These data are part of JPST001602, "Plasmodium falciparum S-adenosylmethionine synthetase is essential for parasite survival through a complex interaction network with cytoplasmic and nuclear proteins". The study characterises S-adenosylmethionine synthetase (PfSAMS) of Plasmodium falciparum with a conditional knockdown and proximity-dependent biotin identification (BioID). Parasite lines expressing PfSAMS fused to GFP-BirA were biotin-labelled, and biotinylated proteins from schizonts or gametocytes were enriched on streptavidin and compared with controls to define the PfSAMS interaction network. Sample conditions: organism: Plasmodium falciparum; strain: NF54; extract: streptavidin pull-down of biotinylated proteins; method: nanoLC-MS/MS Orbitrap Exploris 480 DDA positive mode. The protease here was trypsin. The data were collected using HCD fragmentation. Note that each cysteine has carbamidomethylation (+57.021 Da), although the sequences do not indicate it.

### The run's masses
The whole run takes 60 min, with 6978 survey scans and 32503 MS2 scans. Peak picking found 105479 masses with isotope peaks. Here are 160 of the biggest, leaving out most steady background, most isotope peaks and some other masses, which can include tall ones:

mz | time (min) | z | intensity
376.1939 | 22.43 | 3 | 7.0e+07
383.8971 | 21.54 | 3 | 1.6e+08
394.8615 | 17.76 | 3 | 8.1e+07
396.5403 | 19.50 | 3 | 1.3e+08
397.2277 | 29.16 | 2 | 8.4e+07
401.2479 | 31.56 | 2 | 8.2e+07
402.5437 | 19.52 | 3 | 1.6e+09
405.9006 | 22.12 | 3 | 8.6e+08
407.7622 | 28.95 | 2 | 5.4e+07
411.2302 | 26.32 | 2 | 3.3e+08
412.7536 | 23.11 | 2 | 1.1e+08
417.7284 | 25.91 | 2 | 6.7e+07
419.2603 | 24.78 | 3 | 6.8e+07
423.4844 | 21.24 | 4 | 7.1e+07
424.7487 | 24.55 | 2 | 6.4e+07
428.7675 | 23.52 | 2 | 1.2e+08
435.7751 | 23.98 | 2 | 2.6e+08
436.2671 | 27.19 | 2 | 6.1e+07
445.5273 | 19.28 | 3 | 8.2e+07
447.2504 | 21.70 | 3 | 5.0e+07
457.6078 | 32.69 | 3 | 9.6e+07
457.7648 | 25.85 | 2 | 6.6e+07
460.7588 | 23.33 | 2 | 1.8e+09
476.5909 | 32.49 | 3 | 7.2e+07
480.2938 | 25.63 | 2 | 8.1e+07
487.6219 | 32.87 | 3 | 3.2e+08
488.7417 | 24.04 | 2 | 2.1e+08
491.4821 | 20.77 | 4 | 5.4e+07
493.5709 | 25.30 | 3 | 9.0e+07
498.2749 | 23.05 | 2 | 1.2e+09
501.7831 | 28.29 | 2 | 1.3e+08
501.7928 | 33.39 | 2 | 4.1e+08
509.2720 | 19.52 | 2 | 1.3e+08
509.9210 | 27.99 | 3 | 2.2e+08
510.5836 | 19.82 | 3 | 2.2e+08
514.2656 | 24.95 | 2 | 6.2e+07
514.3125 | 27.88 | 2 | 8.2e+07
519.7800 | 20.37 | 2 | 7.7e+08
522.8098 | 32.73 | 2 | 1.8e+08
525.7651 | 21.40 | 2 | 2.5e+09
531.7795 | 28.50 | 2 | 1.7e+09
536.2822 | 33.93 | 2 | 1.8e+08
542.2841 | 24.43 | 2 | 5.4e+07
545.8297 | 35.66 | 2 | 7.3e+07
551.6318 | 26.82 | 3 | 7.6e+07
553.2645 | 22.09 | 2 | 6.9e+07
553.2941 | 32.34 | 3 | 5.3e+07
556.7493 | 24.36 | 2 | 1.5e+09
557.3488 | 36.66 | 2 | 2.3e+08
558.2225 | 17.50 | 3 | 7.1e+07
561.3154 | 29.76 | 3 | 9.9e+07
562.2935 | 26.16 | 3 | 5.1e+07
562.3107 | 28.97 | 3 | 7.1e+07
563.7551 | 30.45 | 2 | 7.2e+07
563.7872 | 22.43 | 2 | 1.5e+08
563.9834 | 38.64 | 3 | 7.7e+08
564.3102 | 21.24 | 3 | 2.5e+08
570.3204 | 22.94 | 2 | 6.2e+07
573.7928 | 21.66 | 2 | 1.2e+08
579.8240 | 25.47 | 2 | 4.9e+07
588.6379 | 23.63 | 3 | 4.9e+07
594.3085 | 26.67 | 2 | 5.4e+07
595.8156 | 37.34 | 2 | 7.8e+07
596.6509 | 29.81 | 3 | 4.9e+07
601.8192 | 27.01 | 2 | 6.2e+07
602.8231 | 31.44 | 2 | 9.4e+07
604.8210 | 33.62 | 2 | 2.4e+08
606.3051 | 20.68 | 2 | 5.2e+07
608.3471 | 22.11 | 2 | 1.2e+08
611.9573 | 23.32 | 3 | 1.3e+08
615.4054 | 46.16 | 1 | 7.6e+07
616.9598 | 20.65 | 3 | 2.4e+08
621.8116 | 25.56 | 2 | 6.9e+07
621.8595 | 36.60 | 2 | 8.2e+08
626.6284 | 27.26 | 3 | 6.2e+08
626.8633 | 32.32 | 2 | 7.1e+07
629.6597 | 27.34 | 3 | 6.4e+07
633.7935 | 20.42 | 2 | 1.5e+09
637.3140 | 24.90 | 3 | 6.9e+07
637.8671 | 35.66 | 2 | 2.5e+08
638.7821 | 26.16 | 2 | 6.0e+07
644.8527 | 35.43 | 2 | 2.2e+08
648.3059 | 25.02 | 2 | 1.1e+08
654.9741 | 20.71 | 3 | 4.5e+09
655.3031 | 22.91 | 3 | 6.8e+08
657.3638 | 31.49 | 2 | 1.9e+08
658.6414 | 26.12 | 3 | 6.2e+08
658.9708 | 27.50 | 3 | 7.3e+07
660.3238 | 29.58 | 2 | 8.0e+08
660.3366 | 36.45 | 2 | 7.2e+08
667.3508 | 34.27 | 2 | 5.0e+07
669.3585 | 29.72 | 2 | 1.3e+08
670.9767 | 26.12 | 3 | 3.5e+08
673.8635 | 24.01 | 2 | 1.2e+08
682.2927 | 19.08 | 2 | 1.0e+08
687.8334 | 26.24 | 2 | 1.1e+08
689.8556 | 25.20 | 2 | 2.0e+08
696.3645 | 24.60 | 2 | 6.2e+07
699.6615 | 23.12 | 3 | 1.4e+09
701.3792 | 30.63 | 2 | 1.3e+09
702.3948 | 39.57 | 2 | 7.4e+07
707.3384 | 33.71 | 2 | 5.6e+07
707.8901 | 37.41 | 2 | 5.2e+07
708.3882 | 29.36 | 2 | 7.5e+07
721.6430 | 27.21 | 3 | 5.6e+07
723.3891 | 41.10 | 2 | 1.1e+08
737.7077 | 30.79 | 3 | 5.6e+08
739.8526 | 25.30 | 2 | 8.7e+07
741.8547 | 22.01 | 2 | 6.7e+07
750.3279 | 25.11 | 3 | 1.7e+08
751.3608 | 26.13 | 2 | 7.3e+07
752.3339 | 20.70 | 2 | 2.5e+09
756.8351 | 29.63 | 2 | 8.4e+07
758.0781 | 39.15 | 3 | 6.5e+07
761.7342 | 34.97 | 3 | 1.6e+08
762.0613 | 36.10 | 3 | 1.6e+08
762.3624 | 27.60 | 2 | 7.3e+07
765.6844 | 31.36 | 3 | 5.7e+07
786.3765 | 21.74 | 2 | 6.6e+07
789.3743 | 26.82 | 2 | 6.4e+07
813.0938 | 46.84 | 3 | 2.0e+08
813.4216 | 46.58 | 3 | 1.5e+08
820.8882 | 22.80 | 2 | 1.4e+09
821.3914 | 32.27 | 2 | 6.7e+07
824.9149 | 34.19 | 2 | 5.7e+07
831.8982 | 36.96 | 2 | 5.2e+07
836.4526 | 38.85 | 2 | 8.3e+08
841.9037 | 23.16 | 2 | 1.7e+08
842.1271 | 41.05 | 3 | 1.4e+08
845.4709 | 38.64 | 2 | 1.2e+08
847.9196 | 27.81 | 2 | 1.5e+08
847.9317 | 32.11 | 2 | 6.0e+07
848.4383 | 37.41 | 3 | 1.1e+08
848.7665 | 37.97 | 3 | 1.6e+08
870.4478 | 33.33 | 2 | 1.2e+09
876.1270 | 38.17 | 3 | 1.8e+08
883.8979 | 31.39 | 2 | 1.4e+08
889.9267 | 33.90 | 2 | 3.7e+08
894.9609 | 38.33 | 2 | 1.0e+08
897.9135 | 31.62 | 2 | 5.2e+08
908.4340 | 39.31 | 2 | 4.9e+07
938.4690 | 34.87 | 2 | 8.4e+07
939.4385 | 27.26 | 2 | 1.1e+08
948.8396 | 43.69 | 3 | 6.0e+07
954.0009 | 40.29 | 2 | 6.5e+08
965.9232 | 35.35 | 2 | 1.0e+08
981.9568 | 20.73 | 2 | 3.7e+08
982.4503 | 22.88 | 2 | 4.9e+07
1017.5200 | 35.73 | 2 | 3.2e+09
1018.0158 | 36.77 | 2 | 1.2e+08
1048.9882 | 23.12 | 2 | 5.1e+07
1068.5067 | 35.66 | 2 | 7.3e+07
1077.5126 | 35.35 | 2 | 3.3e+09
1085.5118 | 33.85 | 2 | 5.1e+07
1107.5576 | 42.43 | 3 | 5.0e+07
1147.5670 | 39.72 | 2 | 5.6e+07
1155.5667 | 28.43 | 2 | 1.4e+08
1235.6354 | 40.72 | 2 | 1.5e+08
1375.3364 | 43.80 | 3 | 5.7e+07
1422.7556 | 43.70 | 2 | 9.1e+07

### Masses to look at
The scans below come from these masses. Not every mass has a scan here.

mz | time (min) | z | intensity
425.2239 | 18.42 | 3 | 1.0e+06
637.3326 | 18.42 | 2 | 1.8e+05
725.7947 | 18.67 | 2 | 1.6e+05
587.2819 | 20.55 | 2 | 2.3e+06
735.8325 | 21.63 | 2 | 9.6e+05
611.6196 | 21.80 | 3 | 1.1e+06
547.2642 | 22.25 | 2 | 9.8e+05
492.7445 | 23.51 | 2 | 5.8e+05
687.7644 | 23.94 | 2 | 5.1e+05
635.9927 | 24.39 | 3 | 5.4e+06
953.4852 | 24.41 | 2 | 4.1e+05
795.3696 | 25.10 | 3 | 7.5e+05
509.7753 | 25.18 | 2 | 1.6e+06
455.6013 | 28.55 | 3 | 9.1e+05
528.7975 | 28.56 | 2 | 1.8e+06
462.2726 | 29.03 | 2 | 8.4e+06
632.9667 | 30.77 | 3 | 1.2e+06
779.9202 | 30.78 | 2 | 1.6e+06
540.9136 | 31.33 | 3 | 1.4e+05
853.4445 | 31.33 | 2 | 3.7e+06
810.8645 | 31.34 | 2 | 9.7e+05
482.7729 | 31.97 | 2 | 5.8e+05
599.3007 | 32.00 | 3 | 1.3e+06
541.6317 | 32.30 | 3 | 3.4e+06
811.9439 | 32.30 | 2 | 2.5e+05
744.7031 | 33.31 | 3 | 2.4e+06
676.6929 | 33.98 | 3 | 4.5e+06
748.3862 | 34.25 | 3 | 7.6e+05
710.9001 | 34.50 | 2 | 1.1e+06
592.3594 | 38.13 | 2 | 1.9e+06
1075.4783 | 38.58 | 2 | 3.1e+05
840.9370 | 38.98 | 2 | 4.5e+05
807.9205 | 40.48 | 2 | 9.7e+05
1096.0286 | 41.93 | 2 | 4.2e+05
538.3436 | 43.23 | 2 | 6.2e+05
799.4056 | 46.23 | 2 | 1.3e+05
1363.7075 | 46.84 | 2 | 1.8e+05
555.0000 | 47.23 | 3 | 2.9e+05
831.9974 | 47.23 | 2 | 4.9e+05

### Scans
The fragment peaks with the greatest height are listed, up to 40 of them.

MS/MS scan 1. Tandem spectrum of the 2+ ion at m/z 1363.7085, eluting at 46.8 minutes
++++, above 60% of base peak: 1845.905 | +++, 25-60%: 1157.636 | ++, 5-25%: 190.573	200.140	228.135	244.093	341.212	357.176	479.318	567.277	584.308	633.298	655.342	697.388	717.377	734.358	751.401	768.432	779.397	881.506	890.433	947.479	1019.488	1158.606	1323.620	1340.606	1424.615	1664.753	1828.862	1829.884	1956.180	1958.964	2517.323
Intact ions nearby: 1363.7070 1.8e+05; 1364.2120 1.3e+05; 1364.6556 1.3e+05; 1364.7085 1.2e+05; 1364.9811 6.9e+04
Top candidate: NILNELALPNSENFPIMVLNEDVK - 90%
Peaks accounted for:
- 1845.905: y16
- 1157.636: y10
- 751.401: b7-NH3
- 768.432: b7
- 1958.964: y17
- 697.388: b6
- 200.140: a2
- 584.308: b5
- 717.377: y6
- 228.135: b2
- 1828.862: y16-NH3
- 881.506: b8
- 947.479: y8
- 244.093: int NE
- 567.277: b5-NH3
- 357.176: int LNE
- 341.212: b3

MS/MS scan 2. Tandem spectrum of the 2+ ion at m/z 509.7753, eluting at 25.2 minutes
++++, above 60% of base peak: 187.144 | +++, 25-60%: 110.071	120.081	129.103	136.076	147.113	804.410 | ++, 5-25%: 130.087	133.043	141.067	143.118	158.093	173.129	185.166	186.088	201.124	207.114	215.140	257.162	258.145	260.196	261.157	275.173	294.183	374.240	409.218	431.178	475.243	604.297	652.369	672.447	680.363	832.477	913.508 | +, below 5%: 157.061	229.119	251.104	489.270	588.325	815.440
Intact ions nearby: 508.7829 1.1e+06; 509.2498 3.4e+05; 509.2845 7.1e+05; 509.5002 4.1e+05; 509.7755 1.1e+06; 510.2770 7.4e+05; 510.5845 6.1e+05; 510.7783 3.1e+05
Top candidate: TISLDDINK - 99%
Peaks accounted for:
- 187.144: a2
- 804.410: y7
- 147.113: y1
- 129.103: y1-H2O
- 130.087: y1-NH3
- 261.157: y2
- 215.140: b2
- 431.178: int SLDD
- 604.297: y5
- 374.240: y3
- 489.270: y4

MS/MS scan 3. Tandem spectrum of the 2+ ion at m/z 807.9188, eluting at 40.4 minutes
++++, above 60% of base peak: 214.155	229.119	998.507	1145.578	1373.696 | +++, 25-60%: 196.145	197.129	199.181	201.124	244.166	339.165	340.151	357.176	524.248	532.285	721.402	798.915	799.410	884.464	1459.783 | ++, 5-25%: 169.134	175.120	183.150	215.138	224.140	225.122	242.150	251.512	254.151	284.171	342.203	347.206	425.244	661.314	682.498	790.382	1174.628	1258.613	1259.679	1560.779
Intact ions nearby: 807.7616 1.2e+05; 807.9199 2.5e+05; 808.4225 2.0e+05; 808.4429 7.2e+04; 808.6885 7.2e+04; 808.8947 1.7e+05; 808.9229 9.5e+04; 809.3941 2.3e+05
Top candidate: QIDLFNYNFITAR - 99%
Peaks accounted for:
- 1373.696: y11
- 1145.578: y9
- 229.119: int ID
- 998.507: y8
- 214.155: a2
- 197.129: int IT-H2O
- 339.165: b3-H2O
- 884.464: y7
- 201.124: int ID-CO
- 357.176: b3
- 721.402: y6
- 799.410: parent-NH3^2
- 798.915: parent-H2O^2
- 340.151: b3-NH3
- 215.138: int IT
- 347.206: y3
- 342.203: int IDL
- 175.120: y1
- 224.140: b2-H2O
- 225.122: b2-NH3
- 242.150: b2

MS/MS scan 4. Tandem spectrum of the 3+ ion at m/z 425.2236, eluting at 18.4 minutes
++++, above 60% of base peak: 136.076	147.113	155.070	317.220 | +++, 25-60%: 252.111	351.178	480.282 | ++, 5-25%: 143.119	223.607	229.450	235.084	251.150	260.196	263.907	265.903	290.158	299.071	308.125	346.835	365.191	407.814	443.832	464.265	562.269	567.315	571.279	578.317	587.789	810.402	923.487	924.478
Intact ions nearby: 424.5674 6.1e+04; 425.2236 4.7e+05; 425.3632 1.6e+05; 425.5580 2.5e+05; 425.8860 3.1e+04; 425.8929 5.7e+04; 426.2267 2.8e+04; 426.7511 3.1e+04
Top candidate: VNHINESYGIK - 99%
Peaks accounted for:
- 147.113: y1
- 136.076: imm(Y)
- 317.220: y3
- 252.111: int NH
- 351.178: b3
- 480.282: y4
- 365.191: int NHI
- 567.315: y5
- 923.487: y8
- 810.402: y7
- 260.196: y2
- 308.125: int SYG
- 587.789: y10^2
- 251.150: int HI
- 464.265: b4

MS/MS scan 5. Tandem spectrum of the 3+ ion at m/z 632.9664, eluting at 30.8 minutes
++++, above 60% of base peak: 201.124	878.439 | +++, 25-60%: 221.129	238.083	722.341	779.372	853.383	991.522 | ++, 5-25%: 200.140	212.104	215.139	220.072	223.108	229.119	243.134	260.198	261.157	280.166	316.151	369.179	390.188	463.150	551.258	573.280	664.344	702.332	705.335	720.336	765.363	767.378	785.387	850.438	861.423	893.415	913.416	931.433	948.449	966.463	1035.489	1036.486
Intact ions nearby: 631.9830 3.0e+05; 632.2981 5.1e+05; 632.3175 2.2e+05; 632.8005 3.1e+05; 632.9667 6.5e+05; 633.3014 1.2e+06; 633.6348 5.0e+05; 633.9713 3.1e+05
Top candidate: EPHLNEPNIMSMEDIK - 90%
Peaks accounted for:
- 722.341: y6
- 853.383: y7
- 931.433: b8
- 702.332: b6-H2O
- 260.198: y2
- 720.336: b6
- 913.416: b8-H2O
- 463.150: int SMED
- 767.378: y13^2
- 573.280: b5-H2O
- 948.449: y8-H2O
- 966.463: y8

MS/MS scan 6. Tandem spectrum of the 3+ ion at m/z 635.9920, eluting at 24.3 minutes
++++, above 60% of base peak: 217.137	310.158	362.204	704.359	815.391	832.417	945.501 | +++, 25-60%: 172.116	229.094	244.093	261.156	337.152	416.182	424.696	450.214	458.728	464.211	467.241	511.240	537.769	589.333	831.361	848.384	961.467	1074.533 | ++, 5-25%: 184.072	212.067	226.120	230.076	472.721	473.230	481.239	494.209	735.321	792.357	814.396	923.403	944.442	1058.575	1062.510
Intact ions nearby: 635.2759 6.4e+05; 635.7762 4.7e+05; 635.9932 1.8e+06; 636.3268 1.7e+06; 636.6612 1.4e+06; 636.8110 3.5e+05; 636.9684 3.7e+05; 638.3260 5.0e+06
Top candidate: NGSPTDIYILVNDSNKR - 90%
Peaks accounted for:
- 832.417: y7
- 310.158: y5^2
- 945.501: y8
- 815.391: y7-NH3
- 1074.533: b10
- 1058.575: y9

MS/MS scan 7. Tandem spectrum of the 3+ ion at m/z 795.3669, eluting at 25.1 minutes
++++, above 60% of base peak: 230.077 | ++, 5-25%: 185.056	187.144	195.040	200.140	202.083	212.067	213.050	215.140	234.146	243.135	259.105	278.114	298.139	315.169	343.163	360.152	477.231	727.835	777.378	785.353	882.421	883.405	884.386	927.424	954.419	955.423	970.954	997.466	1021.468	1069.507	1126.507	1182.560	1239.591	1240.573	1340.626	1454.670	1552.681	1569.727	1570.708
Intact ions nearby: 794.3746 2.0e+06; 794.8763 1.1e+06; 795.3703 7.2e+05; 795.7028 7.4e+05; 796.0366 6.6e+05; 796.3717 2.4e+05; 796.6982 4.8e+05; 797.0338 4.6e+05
Top candidate: DNITSGNIDNTLEDYNKNESK - 99%
Peaks accounted for:
- 230.077: b2
- 215.140: int IT
- 1021.468: y18^2
- 1126.507: y9
- 234.146: y2
- 970.954: y17^2
- 212.067: b2-H2O
- 1569.727: y13
- 213.050: b2-NH3
- 343.163: b3
- 1239.591: y10
- 997.466: y8
- 882.421: y7
- 477.231: y4
- 243.135: int LE
- 278.114: int YN
- 785.353: y13^2
- 927.424: y16^2
- 1454.670: y12
- 259.105: int SGN
- 202.083: a2
- 360.152: int TSGN
- 1069.507: y19-NH3^2
- 1240.573: b12-H2O
- 954.419: b17^2
- 1340.626: y11
- 187.144: int IT-CO
- 1552.681: y13-NH3
- 315.169: a3
- 727.835: y12^2

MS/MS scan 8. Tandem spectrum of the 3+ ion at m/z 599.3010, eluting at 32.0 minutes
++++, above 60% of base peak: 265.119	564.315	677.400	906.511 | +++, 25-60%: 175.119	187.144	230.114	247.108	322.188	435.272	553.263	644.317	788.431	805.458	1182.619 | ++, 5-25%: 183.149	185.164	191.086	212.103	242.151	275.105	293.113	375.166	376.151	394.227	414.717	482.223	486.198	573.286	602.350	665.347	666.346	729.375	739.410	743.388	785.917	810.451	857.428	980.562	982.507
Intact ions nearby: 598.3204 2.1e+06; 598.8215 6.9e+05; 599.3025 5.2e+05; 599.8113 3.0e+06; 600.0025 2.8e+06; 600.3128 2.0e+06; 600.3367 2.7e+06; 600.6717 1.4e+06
Top candidate: RNPFEVNCLIAGYDK - 90%
Peaks accounted for:
- 644.317: b5
- 553.263: y5
- 666.346: y6
- 743.388: b6
- 482.223: y4
- 857.428: b7
Probable second peptide in the scan: EYTQLEIFR (2+), giving y1 175.119, b2 293.113, y2 322.188, y3 435.272, y4 564.315, y5 677.400, y6 805.458, y7 906.511

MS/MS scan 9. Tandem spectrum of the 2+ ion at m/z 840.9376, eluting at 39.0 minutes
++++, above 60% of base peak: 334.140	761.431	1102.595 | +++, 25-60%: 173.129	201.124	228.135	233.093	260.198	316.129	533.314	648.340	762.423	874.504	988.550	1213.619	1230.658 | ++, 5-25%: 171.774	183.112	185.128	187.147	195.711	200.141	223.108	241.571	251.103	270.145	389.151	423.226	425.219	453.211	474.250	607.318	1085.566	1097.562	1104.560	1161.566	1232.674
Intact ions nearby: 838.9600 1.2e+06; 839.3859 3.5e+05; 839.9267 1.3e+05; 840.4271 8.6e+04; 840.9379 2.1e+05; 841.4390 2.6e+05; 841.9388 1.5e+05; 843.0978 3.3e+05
Top candidate: YSTVQNNILDCILK - 99%
Peaks accounted for:
- 334.140: b3-H2O
- 1102.595: y9
- 761.431: y6
- 1230.658: y10
- 1213.619: y10-NH3
- 233.093: b2-H2O
- 173.129: int TV-CO
- 260.198: y2
- 988.550: y8
- 533.314: y4
- 648.340: y5
- 228.135: int VQ
- 874.504: y7
- 201.124: int TV
- 223.108: a2
- 389.151: int LDC
- 251.103: b2
- 1085.566: y9-NH3
- 183.112: int TV-H2O
- 200.141: int VQ-CO
- 607.318: y10-NH3^2

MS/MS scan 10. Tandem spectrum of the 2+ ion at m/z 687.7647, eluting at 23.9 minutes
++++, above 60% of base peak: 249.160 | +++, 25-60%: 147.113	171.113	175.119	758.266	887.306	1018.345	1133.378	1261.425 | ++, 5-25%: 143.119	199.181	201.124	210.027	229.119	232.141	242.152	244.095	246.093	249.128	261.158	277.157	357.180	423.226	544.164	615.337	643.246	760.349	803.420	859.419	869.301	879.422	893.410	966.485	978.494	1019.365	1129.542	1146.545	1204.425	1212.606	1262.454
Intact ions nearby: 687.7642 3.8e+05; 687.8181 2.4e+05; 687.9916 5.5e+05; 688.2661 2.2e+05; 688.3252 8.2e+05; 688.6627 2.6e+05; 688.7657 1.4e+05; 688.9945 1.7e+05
Top candidate: none found

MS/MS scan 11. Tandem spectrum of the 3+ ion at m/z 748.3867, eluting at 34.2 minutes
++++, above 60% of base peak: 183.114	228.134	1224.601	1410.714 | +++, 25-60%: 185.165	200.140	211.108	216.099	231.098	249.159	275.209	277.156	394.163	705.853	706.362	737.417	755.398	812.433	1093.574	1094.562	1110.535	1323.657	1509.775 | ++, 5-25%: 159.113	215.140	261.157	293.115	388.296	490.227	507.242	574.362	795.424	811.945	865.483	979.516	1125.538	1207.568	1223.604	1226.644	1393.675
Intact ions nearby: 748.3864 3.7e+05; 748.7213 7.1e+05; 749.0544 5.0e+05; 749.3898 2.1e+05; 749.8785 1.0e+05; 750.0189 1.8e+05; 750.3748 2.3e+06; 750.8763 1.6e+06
Top candidate: LNTEYLVSVMNNQYGELKK - 99%
Peaks accounted for:
- 228.134: b2
- 1410.714: y12
- 1224.601: y10
- 1093.574: y9
- 394.163: int TEY
- 216.099: int NT
- 277.156: int YL
- 231.098: int TE
- 211.108: b2-NH3
- 705.853: y12^2
- 1323.657: y11
- 755.398: y13^2
- 737.417: y6
- 1509.775: y13
- 200.140: a2
- 275.209: y2
- 249.159: int YL-CO
- 1207.568: y10-NH3
- 979.516: y8
- 811.945: y14^2
- 293.115: int EY
- 574.362: y5
- 388.296: y3
- 1393.675: y12-NH3
- 865.483: y7

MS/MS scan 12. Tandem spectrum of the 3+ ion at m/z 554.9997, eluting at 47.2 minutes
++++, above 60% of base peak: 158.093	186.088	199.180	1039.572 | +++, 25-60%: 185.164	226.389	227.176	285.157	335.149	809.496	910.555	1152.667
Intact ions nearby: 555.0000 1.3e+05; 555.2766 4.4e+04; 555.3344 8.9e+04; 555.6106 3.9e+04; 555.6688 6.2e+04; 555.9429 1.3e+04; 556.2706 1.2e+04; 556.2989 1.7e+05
Top candidate: NAVLILETALHLVEK - 90%
Peaks accounted for:
- 158.093: a2
- 186.088: b2
- 199.180: int LI-CO
- 285.157: b3
- 227.176: int LI
- 809.496: y7
- 1152.667: y10

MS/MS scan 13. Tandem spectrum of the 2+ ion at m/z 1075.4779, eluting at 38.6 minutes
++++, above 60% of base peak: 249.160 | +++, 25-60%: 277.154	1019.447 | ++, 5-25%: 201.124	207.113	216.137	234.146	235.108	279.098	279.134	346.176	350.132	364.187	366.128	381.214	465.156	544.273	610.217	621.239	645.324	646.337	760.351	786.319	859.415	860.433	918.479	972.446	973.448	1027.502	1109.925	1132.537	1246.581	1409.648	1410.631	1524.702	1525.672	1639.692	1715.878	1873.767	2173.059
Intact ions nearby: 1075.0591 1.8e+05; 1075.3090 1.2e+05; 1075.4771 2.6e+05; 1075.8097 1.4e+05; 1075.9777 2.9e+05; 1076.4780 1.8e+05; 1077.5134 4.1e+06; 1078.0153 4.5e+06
Top candidate: YISFDDYNLCVDTYFSK - 99%
Peaks accounted for:
- 249.160: a2
- 1019.447: y8
- 277.154: b2
- 1132.537: y9
- 234.146: y2
- 760.351: y6
- 381.214: y3
- 645.324: y5
- 859.415: y7
- 207.113: int SF-CO
- 1246.581: y10
- 1409.648: y11
- 364.187: b3
- 1873.767: y15
- 346.176: b3-H2O
- 201.124: int IS
- 1639.692: y13
- 235.108: int SF
- 216.137: y2-H2O
- 544.273: y4
- 350.132: int SFD
- 279.098: int DY

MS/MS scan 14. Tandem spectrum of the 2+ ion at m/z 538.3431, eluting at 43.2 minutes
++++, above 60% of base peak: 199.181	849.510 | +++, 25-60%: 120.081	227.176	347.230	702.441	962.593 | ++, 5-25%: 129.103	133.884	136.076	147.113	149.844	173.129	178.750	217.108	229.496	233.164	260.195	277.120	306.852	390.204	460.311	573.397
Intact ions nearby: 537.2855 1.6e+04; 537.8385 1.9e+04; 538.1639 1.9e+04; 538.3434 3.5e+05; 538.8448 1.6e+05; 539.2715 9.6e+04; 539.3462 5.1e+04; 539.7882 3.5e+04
Top candidate: ILFELLSLK - 99%
Peaks accounted for:
- 849.510: y7
- 199.181: a2
- 120.081: imm(F)
- 227.176: b2
- 702.441: y6
- 962.593: y8
- 347.230: y3
- 573.397: y5
- 390.204: int LFE
- 460.311: y4
- 277.120: int FE
- 147.113: y1
- 260.195: y2
- 129.103: y1-H2O

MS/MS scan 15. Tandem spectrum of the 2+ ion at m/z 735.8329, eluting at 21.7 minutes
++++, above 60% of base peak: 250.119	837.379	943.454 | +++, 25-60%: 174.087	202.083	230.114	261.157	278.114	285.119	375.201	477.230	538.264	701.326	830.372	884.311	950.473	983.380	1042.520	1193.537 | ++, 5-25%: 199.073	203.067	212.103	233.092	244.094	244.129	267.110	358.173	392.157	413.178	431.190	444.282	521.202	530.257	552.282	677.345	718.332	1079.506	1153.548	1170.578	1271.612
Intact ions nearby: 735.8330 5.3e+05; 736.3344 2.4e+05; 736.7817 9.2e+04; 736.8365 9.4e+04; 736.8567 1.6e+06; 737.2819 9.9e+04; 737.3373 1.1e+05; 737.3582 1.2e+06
Top candidate: NYNEICSISENK - 99%
Peaks accounted for:
- 250.119: a2
- 837.379: y7
- 278.114: b2
- 477.230: y4
- 261.157: y2
- 1193.537: y10
- 950.473: y8
- 677.345: y6
- 1079.506: y9
- 244.129: y2-NH3
- 392.157: b3
- 521.202: b4

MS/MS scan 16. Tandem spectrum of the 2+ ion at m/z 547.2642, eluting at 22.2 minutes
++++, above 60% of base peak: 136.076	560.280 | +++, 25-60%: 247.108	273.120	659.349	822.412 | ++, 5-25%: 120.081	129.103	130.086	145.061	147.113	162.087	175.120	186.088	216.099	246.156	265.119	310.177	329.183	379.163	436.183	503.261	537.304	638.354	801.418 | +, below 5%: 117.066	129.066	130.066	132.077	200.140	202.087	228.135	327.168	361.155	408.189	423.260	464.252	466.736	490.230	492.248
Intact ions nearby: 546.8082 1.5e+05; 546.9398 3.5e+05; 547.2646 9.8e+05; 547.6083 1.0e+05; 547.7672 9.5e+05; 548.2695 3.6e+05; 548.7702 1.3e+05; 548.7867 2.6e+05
Top candidate: EYYTNIYK - 99%
Peaks accounted for:
- 136.076: imm(Y)
- 265.119: a2
- 310.177: y2
- 638.354: y5
- 801.418: y6
- 147.113: y1
- 129.103: y1-H2O
- 130.086: y1-NH3
- 537.304: y4
- 329.183: int TNI
- 379.163: int YTN
- 423.260: y3
- 492.248: int YTNI

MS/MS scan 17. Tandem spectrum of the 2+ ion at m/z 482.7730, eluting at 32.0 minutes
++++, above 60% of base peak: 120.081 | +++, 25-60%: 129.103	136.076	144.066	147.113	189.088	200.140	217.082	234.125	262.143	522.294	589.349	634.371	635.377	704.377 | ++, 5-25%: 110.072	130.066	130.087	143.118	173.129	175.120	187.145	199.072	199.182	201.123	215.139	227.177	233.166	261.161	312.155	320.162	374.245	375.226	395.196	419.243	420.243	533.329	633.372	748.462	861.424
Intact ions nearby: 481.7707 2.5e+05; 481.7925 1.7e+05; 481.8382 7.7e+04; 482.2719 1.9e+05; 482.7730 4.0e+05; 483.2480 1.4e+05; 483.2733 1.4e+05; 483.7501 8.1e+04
Top candidate: DTLIFIDK - 99%
Peaks accounted for:
- 120.081: imm(F)
- 129.103: y1-H2O
- 189.088: a2
- 262.143: y2
- 147.113: y1
- 522.294: y4
- 635.377: y5
- 217.082: b2
- 312.155: b3-H2O
- 130.087: y1-NH3
- 199.182: int LI-CO
- 261.161: int IF
- 233.166: int IF-CO
- 375.226: y3
- 748.462: y6
- 187.145: int TL-CO
- 199.072: b2-H2O
- 227.177: int LI
- 374.245: int LIF
- 215.139: int TL

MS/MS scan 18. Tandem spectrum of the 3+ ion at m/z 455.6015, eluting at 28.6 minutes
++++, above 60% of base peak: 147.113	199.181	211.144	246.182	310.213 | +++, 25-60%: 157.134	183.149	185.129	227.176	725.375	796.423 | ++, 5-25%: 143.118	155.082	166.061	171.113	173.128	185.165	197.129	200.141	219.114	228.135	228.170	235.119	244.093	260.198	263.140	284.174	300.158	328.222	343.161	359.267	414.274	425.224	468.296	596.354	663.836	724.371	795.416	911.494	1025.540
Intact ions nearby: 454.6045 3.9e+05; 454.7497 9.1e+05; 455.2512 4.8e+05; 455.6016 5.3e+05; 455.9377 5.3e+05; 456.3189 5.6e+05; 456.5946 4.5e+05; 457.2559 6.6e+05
Top candidate: ILLNDSLQLAHK - 99%
Peaks accounted for:
- 199.181: a2
- 147.113: y1
- 227.176: b2
- 284.174: y2
- 1025.540: y9
- 343.161: int LND
- 911.494: y8
- 468.296: y4
- 596.354: y5

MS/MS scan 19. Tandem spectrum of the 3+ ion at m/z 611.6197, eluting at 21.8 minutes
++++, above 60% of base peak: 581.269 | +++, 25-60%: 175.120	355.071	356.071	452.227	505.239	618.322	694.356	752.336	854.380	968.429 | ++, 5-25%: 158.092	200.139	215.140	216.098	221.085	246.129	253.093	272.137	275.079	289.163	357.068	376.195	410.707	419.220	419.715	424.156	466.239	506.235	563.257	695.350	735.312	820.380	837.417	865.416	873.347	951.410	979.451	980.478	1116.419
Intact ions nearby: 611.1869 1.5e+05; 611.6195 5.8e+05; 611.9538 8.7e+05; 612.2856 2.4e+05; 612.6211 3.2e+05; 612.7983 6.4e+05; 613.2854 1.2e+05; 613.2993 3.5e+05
Top candidate: TNIHDNGINCLEYNR - 99%
Peaks accounted for:
- 581.269: b5
- 752.336: b7
- 452.227: y3
- 694.356: y5
- 968.429: y7
- 854.380: y6
- 175.120: y1
- 865.416: b8
- 979.451: b9
- 563.257: b5-H2O
- 216.098: b2
- 289.163: y2
- 951.410: y7-NH3
- 466.239: b4
- 275.079: int NC
- 735.312: b7-NH3
- 253.093: int HD
- 272.137: y2-NH3
- 837.417: a8
- 424.156: int HDNG
- 158.092: y1-NH3

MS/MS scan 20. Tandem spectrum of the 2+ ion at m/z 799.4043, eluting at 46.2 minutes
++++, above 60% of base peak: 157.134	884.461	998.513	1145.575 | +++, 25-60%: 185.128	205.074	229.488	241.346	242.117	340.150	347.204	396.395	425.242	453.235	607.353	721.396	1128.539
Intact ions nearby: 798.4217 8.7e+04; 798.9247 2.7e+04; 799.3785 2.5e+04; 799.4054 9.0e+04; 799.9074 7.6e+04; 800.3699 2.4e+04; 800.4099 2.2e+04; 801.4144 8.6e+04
Against scan 3, the neutral mass is about 17.03 Da lighter. Recurring here: that scan's y3, y6, y7, y8 and y9. Shifted by that mass: that scan's b3 to 340.150.
Top candidate: [Gln->pyro-Glu]-QIDLFNYNFITAR - 99%
Peaks accounted for:
- 998.513: y8
- 1145.575: y9
- 884.461: y7
- 453.235: b4
- 721.396: y6
- 425.242: a4
- 340.150: b3
- 607.353: y5
- 347.204: y3
- 1128.539: y9-NH3

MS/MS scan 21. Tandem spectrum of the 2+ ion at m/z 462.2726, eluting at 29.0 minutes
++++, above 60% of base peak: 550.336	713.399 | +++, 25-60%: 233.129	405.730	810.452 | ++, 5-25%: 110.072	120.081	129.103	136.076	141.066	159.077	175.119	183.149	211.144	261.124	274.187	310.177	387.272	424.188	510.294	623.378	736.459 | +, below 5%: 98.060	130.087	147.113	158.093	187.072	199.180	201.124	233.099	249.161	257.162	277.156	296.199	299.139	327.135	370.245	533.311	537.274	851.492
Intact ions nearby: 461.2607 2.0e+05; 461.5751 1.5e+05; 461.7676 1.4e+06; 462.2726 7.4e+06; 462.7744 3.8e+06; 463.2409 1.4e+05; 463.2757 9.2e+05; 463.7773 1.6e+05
Top candidate: LPYYLVR - 99%
Peaks accounted for:
- 713.399: y5
- 550.336: y4
- 405.730: y6^2
- 810.452: y6
- 233.129: int PY-CO
- 136.076: imm(Y)
- 261.124: int PY
- 387.272: y3
- 183.149: a2
- 175.119: y1
- 211.144: b2
- 424.188: int PYY
- 274.187: y2
- 257.162: y2-NH3
- 299.139: int YY-CO
- 537.274: b4
- 277.156: int YL
- 327.135: int YY
- 370.245: y3-NH3
- 158.093: y1-NH3
- 249.161: int YL-CO
- 533.311: y4-NH3

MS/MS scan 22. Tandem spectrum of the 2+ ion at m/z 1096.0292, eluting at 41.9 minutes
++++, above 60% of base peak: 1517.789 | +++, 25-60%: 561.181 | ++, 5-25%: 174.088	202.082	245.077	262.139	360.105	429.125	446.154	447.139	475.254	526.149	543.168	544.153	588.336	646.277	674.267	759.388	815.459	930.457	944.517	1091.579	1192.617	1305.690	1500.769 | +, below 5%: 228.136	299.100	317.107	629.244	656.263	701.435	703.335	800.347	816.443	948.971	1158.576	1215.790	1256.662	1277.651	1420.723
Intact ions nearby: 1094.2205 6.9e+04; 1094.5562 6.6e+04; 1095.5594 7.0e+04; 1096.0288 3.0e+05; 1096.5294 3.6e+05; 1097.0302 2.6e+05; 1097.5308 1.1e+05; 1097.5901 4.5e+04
Top candidate: NSDEDIPDITFENLLNVDK - 99%
Peaks accounted for:
- 1517.789: y13
- 561.181: b5
- 202.082: b2
- 544.153: b5-NH3
- 360.105: int DED
- 1192.617: y10
- 674.267: b6
- 447.139: int SDED
- 543.168: b5-H2O
- 429.125: b4-NH3
- 475.254: y4
- 1305.690: y11
- 446.154: b4
- 245.077: int DE
- 1500.769: y13-NH3
- 1091.579: y9
- 262.139: y2
- 759.388: y13^2
- 944.517: y8
- 174.088: a2
- 815.459: y7
- 588.336: y5
- 317.107: b3
- 228.136: int NL
- 656.263: b6-H2O
- 1420.723: y12
- 299.100: b3-H2O

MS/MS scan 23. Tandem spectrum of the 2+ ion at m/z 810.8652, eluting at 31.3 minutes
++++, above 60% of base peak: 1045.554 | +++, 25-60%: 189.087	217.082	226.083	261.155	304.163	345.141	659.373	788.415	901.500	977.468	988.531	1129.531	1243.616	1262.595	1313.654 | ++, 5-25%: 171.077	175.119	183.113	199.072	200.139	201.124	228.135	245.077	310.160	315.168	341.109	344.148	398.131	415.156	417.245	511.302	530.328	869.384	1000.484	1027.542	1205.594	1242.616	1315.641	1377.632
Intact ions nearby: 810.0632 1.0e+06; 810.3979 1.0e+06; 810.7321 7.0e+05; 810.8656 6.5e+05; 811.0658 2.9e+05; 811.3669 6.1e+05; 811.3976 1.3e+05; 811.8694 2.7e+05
Top candidate: ENDGCGSLEELIER - 99%
Peaks accounted for:
- 1045.554: y9
- 788.415: y6
- 901.500: y7
- 1262.595: y11
- 988.531: y8
- 226.083: b2-H2O
- 659.373: y5
- 304.163: y2
- 398.131: b4-H2O
- 1205.594: y10
- 1377.632: y12
- 175.119: y1
- 530.328: y4
- 183.113: int SL-H2O
- 417.245: y3
- 341.109: b3-H2O
- 201.124: int SL
- 1027.542: y9-H2O
Probable second peptide in the scan: SEQVEDINSLAIECSELHINK (3+), giving b2 217.082, y2 261.155, b3 345.141, y4 511.302, y8 1000.484, y9 1129.531, y10 1242.616, y11 1313.654

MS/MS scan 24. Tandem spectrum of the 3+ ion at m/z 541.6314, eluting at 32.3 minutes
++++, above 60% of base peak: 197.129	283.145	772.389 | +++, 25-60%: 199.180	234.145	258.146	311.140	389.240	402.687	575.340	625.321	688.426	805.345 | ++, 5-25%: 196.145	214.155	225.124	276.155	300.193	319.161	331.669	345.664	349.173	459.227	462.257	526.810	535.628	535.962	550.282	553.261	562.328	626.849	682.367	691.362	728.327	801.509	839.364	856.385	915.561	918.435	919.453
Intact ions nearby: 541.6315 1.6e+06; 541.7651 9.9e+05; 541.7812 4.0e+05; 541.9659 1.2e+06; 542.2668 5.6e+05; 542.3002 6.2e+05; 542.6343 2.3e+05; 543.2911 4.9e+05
Top candidate: QLEEAHNLISVLEK - 99%
Peaks accounted for:
- 575.340: y5
- 402.687: b7-H2O^2
- 688.426: y6
- 805.345: b7-NH3
- 258.146: y2-H2O
- 389.240: y3
- 915.561: y8
- 535.962: parent-H2O^3+i
- 918.435: b8-NH3
- 459.227: b8-H2O^2
- 214.155: a2
- 276.155: y2
- 535.628: parent-H2O^3
- 345.664: b6-H2O^2
- 553.261: b5-H2O
- 682.367: y12-H2O^2
- 526.810: y9^2
- 562.328: y10^2
- 225.124: b2-NH3
- 626.849: y11^2
- 801.509: y7
- 300.193: int ISV
Probable second peptide in the scan: YFFYIDSK (2+), giving y2 234.145, b2 311.140, y3 349.173, y4 462.257, y5 625.321, y6 772.389, y7 919.453

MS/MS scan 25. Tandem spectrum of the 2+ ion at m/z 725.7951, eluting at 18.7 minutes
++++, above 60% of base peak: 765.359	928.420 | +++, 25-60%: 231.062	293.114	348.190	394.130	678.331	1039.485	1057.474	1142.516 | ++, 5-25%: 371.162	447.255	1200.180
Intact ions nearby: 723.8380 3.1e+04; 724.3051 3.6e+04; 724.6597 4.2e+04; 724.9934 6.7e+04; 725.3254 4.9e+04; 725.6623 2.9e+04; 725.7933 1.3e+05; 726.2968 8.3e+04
Top candidate: DDYEYSACVNSK - 99%
Peaks accounted for:
- 928.420: y8
- 765.359: y7
- 293.114: int YE
- 231.062: b2
- 1057.474: y9
- 348.190: y3
- 394.130: b3
- 678.331: y6
- 447.255: y4

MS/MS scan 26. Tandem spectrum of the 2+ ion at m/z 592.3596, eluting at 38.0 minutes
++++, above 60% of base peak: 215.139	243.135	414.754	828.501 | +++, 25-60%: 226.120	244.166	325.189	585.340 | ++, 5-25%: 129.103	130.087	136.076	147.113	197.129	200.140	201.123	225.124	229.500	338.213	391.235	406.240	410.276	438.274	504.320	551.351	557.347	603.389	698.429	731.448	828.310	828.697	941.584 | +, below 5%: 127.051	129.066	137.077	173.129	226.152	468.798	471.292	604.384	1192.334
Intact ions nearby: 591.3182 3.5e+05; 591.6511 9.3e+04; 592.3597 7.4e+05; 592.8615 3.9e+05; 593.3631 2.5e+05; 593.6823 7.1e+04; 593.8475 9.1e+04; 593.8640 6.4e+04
Top candidate: EILPQVLFPK - 99%
Peaks accounted for:
- 215.139: a2
- 828.501: y7
- 243.135: b2
- 414.754: y7^2
- 244.166: y2
- 226.120: int PQ
- 325.189: int PQV
- 585.340: int PQVLF
- 438.274: int LPQV
- 391.235: y3
- 129.103: y1-H2O
- 603.389: y5
- 225.124: b2-H2O
- 147.113: y1
- 941.584: y8
- 406.240: y7-NH3^2
- 504.320: y4
- 731.448: y6
- 130.087: y1-NH3
- 471.292: y8^2

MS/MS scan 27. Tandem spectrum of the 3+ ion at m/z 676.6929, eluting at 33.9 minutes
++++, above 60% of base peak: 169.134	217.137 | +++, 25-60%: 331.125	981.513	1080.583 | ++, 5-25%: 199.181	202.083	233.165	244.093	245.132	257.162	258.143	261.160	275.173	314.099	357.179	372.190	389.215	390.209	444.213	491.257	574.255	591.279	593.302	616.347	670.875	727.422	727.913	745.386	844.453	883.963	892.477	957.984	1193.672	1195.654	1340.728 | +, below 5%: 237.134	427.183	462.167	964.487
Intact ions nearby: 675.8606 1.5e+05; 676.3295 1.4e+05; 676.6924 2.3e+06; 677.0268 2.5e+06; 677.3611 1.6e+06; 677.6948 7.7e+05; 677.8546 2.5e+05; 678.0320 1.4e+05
Top candidate: IMSNELFIVHVENINQK - 99%
Peaks accounted for:
- 217.137: a2
- 981.513: y8
- 331.125: int SNE
- 1080.583: y9
- 245.132: b2
- 892.477: y15^2
- 844.453: y7
- 745.386: y6
- 202.083: int SN
- 1193.672: y10
- 1340.728: y11
- 444.213: int SNEL
- 389.215: y3
- 670.875: y11^2
- 616.347: y5
- 244.093: int NE
- 357.179: int NEL
- 258.143: y2-NH3
- 491.257: y8^2
- 261.160: int LF
- 957.984: y16^2
- 727.422: y12^2
- 372.190: y3-NH3
- 883.963: y15-NH3^2
- 233.165: int LF-CO
- 257.162: y2-H2O
- 275.173: y2
- 462.167: int MSNE
- 237.134: int VH
- 964.487: y8-NH3

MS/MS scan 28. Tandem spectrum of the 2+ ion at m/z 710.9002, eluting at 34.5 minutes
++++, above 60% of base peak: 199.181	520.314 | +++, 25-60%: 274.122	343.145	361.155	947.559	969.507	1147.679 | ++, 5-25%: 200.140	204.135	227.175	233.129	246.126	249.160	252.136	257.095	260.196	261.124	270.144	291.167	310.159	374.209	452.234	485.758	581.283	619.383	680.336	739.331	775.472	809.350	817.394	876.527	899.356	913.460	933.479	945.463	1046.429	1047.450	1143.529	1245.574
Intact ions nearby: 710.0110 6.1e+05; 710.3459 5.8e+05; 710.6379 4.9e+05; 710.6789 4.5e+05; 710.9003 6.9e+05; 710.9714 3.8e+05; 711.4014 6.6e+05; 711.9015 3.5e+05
Top candidate: LCSIATGVVPYLK - 99%
Peaks accounted for:
- 520.314: y4
- 947.559: y9
- 274.122: b2
- 1147.679: y11
- 343.145: b3-H2O
- 361.155: b3
- 876.527: y8
- 775.472: y7
- 619.383: y5
- 261.124: int PY
- 260.196: y2
- 246.126: a2
- 374.209: int PYL
- 233.129: int PY-CO

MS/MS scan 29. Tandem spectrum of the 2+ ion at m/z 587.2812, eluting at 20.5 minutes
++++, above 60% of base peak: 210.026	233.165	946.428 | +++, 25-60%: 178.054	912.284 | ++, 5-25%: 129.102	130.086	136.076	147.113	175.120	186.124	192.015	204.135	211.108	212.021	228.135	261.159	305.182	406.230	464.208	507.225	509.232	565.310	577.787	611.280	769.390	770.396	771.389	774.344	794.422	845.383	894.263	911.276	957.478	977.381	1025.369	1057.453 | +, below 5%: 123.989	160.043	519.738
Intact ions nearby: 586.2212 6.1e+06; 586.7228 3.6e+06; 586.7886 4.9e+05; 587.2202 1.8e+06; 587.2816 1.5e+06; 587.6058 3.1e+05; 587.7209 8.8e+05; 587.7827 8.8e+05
Top candidate: VQTAYFSSDR - 99%
Peaks accounted for:
- 946.428: y8
- 136.076: imm(Y)
- 228.135: b2
- 774.344: y6
- 611.280: y5
- 845.383: y7
- 175.120: y1
- 211.108: b2-NH3
- 464.208: y4
- 1057.453: y9-NH3

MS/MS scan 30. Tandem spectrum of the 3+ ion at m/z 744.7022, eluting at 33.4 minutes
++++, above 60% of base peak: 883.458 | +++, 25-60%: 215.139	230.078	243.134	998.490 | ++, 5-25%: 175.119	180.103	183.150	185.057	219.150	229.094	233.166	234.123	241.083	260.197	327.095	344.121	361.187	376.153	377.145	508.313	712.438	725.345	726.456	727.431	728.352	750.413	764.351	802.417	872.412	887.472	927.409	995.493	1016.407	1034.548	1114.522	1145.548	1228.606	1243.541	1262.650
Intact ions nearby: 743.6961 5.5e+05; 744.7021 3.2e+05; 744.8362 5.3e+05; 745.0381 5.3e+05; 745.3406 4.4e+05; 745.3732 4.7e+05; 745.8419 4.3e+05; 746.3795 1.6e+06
Top candidate: IEEEQNNLDIFHYNNVLK - 90%
Peaks accounted for:
- 215.139: a2
- 243.134: b2
- 260.197: y2
- 1034.548: y8
- 887.472: y7
- 1262.650: y10
- 750.413: y6
- 995.493: y16^2
- 802.417: y13^2
Probable second peptide in the scan: DNNFDPYDTFIK (2+), giving b2 230.078, b3 344.121, y4 508.313, y7 883.458, y8 998.490, y9 1145.548

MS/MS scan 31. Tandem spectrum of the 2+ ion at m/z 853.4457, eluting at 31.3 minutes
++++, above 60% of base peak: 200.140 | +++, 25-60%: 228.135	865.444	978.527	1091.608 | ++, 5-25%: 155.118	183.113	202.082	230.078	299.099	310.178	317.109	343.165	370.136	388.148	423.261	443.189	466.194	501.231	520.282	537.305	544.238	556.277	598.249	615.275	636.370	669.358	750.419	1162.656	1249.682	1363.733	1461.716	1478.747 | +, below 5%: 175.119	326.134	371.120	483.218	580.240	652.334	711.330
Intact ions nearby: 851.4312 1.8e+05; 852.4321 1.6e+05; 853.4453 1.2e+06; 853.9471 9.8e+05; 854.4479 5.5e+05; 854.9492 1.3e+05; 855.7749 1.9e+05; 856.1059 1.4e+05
Top candidate: NIDNSAIIDNVNIYK - 99%
Peaks accounted for:
- 200.140: a2
- 978.527: y8
- 228.135: b2
- 865.444: y7
- 1091.608: y9
- 1478.747: y13
- 1162.656: y10
- 537.305: y4
- 310.178: y2
- 750.419: y6
- 343.165: b3
- 1249.682: y11
- 1363.733: y12
- 598.249: b6-NH3
- 230.078: int DN
- 299.099: int DNS-H2O
- 544.238: b5
- 615.275: b6
- 317.109: int DNS
- 443.189: int DNVN
- 202.082: int NS
- 388.148: int DNSA
- 1461.716: y13-NH3
- 423.261: y3
- 520.282: y4-NH3
- 636.370: y5
- 326.134: b3-NH3
- 711.330: b7-NH3

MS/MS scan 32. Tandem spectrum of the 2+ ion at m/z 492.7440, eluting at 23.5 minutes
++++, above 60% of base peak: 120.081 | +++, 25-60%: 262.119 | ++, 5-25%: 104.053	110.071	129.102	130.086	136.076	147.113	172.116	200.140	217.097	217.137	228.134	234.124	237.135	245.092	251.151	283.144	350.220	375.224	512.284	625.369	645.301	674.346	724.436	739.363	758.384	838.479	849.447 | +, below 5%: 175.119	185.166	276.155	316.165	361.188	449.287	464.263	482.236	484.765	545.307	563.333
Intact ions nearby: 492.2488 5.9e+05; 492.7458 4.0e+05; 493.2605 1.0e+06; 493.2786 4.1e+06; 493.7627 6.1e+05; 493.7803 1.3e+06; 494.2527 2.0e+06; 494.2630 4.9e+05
Top candidate: FYEIDAAR - 90%
Peaks accounted for:
- 120.081: imm(F)
- 136.076: imm(Y)
- 674.346: y6
- 283.144: a2
- 175.119: y1
- 545.307: y5
Probable second peptide in the scan: FNVLHVEK (2+), giving y1 147.113, b2 262.119, y2 276.155, b3 361.188, y3 375.224, y4 512.284, y5 625.369, y6 724.436, y7 838.479

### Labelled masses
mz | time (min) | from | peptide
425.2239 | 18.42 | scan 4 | VNHINESYGIK
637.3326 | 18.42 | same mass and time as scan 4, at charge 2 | VNHINESYGIK
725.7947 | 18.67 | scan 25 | DDYEYSACVNSK
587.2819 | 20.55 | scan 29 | VQTAYFSSDR
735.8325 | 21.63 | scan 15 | NYNEICSISENK
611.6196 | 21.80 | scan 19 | TNIHDNGINCLEYNR
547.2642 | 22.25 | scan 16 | EYYTNIYK
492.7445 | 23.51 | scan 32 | FYEIDAAR
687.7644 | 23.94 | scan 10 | not assigned
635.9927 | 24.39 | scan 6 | NGSPTDIYILVNDSNKR
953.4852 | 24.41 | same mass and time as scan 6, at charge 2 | NGSPTDIYILVNDSNKR
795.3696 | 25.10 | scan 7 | DNITSGNIDNTLEDYNKNESK
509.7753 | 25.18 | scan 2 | TISLDDINK
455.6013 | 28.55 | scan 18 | ILLNDSLQLAHK
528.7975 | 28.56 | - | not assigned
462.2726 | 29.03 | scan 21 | LPYYLVR
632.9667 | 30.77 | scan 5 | EPHLNEPNIMSMEDIK
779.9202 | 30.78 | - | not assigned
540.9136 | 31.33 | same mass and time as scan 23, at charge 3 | ENDGCGSLEELIER
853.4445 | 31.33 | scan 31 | NIDNSAIIDNVNIYK
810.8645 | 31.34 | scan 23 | ENDGCGSLEELIER
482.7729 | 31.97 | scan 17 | DTLIFIDK
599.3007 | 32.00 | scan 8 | RNPFEVNCLIAGYDK
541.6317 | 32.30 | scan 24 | QLEEAHNLISVLEK
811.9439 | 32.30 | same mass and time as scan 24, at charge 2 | QLEEAHNLISVLEK
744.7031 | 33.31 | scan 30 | IEEEQNNLDIFHYNNVLK
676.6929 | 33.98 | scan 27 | IMSNELFIVHVENINQK
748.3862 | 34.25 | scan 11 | LNTEYLVSVMNNQYGELKK
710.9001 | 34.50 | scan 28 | LCSIATGVVPYLK
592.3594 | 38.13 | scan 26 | EILPQVLFPK
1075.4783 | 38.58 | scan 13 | YISFDDYNLCVDTYFSK
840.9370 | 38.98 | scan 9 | YSTVQNNILDCILK
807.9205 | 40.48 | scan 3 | QIDLFNYNFITAR
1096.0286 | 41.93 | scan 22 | NSDEDIPDITFENLLNVDK
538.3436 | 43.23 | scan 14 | ILFELLSLK
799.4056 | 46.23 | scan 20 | [Gln->pyro-Glu]-QIDLFNYNFITAR
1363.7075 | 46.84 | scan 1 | NILNELALPNSENFPIMVLNEDVK
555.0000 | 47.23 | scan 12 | NAVLILETALHLVEK
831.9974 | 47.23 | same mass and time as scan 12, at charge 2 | NAVLILETALHLVEK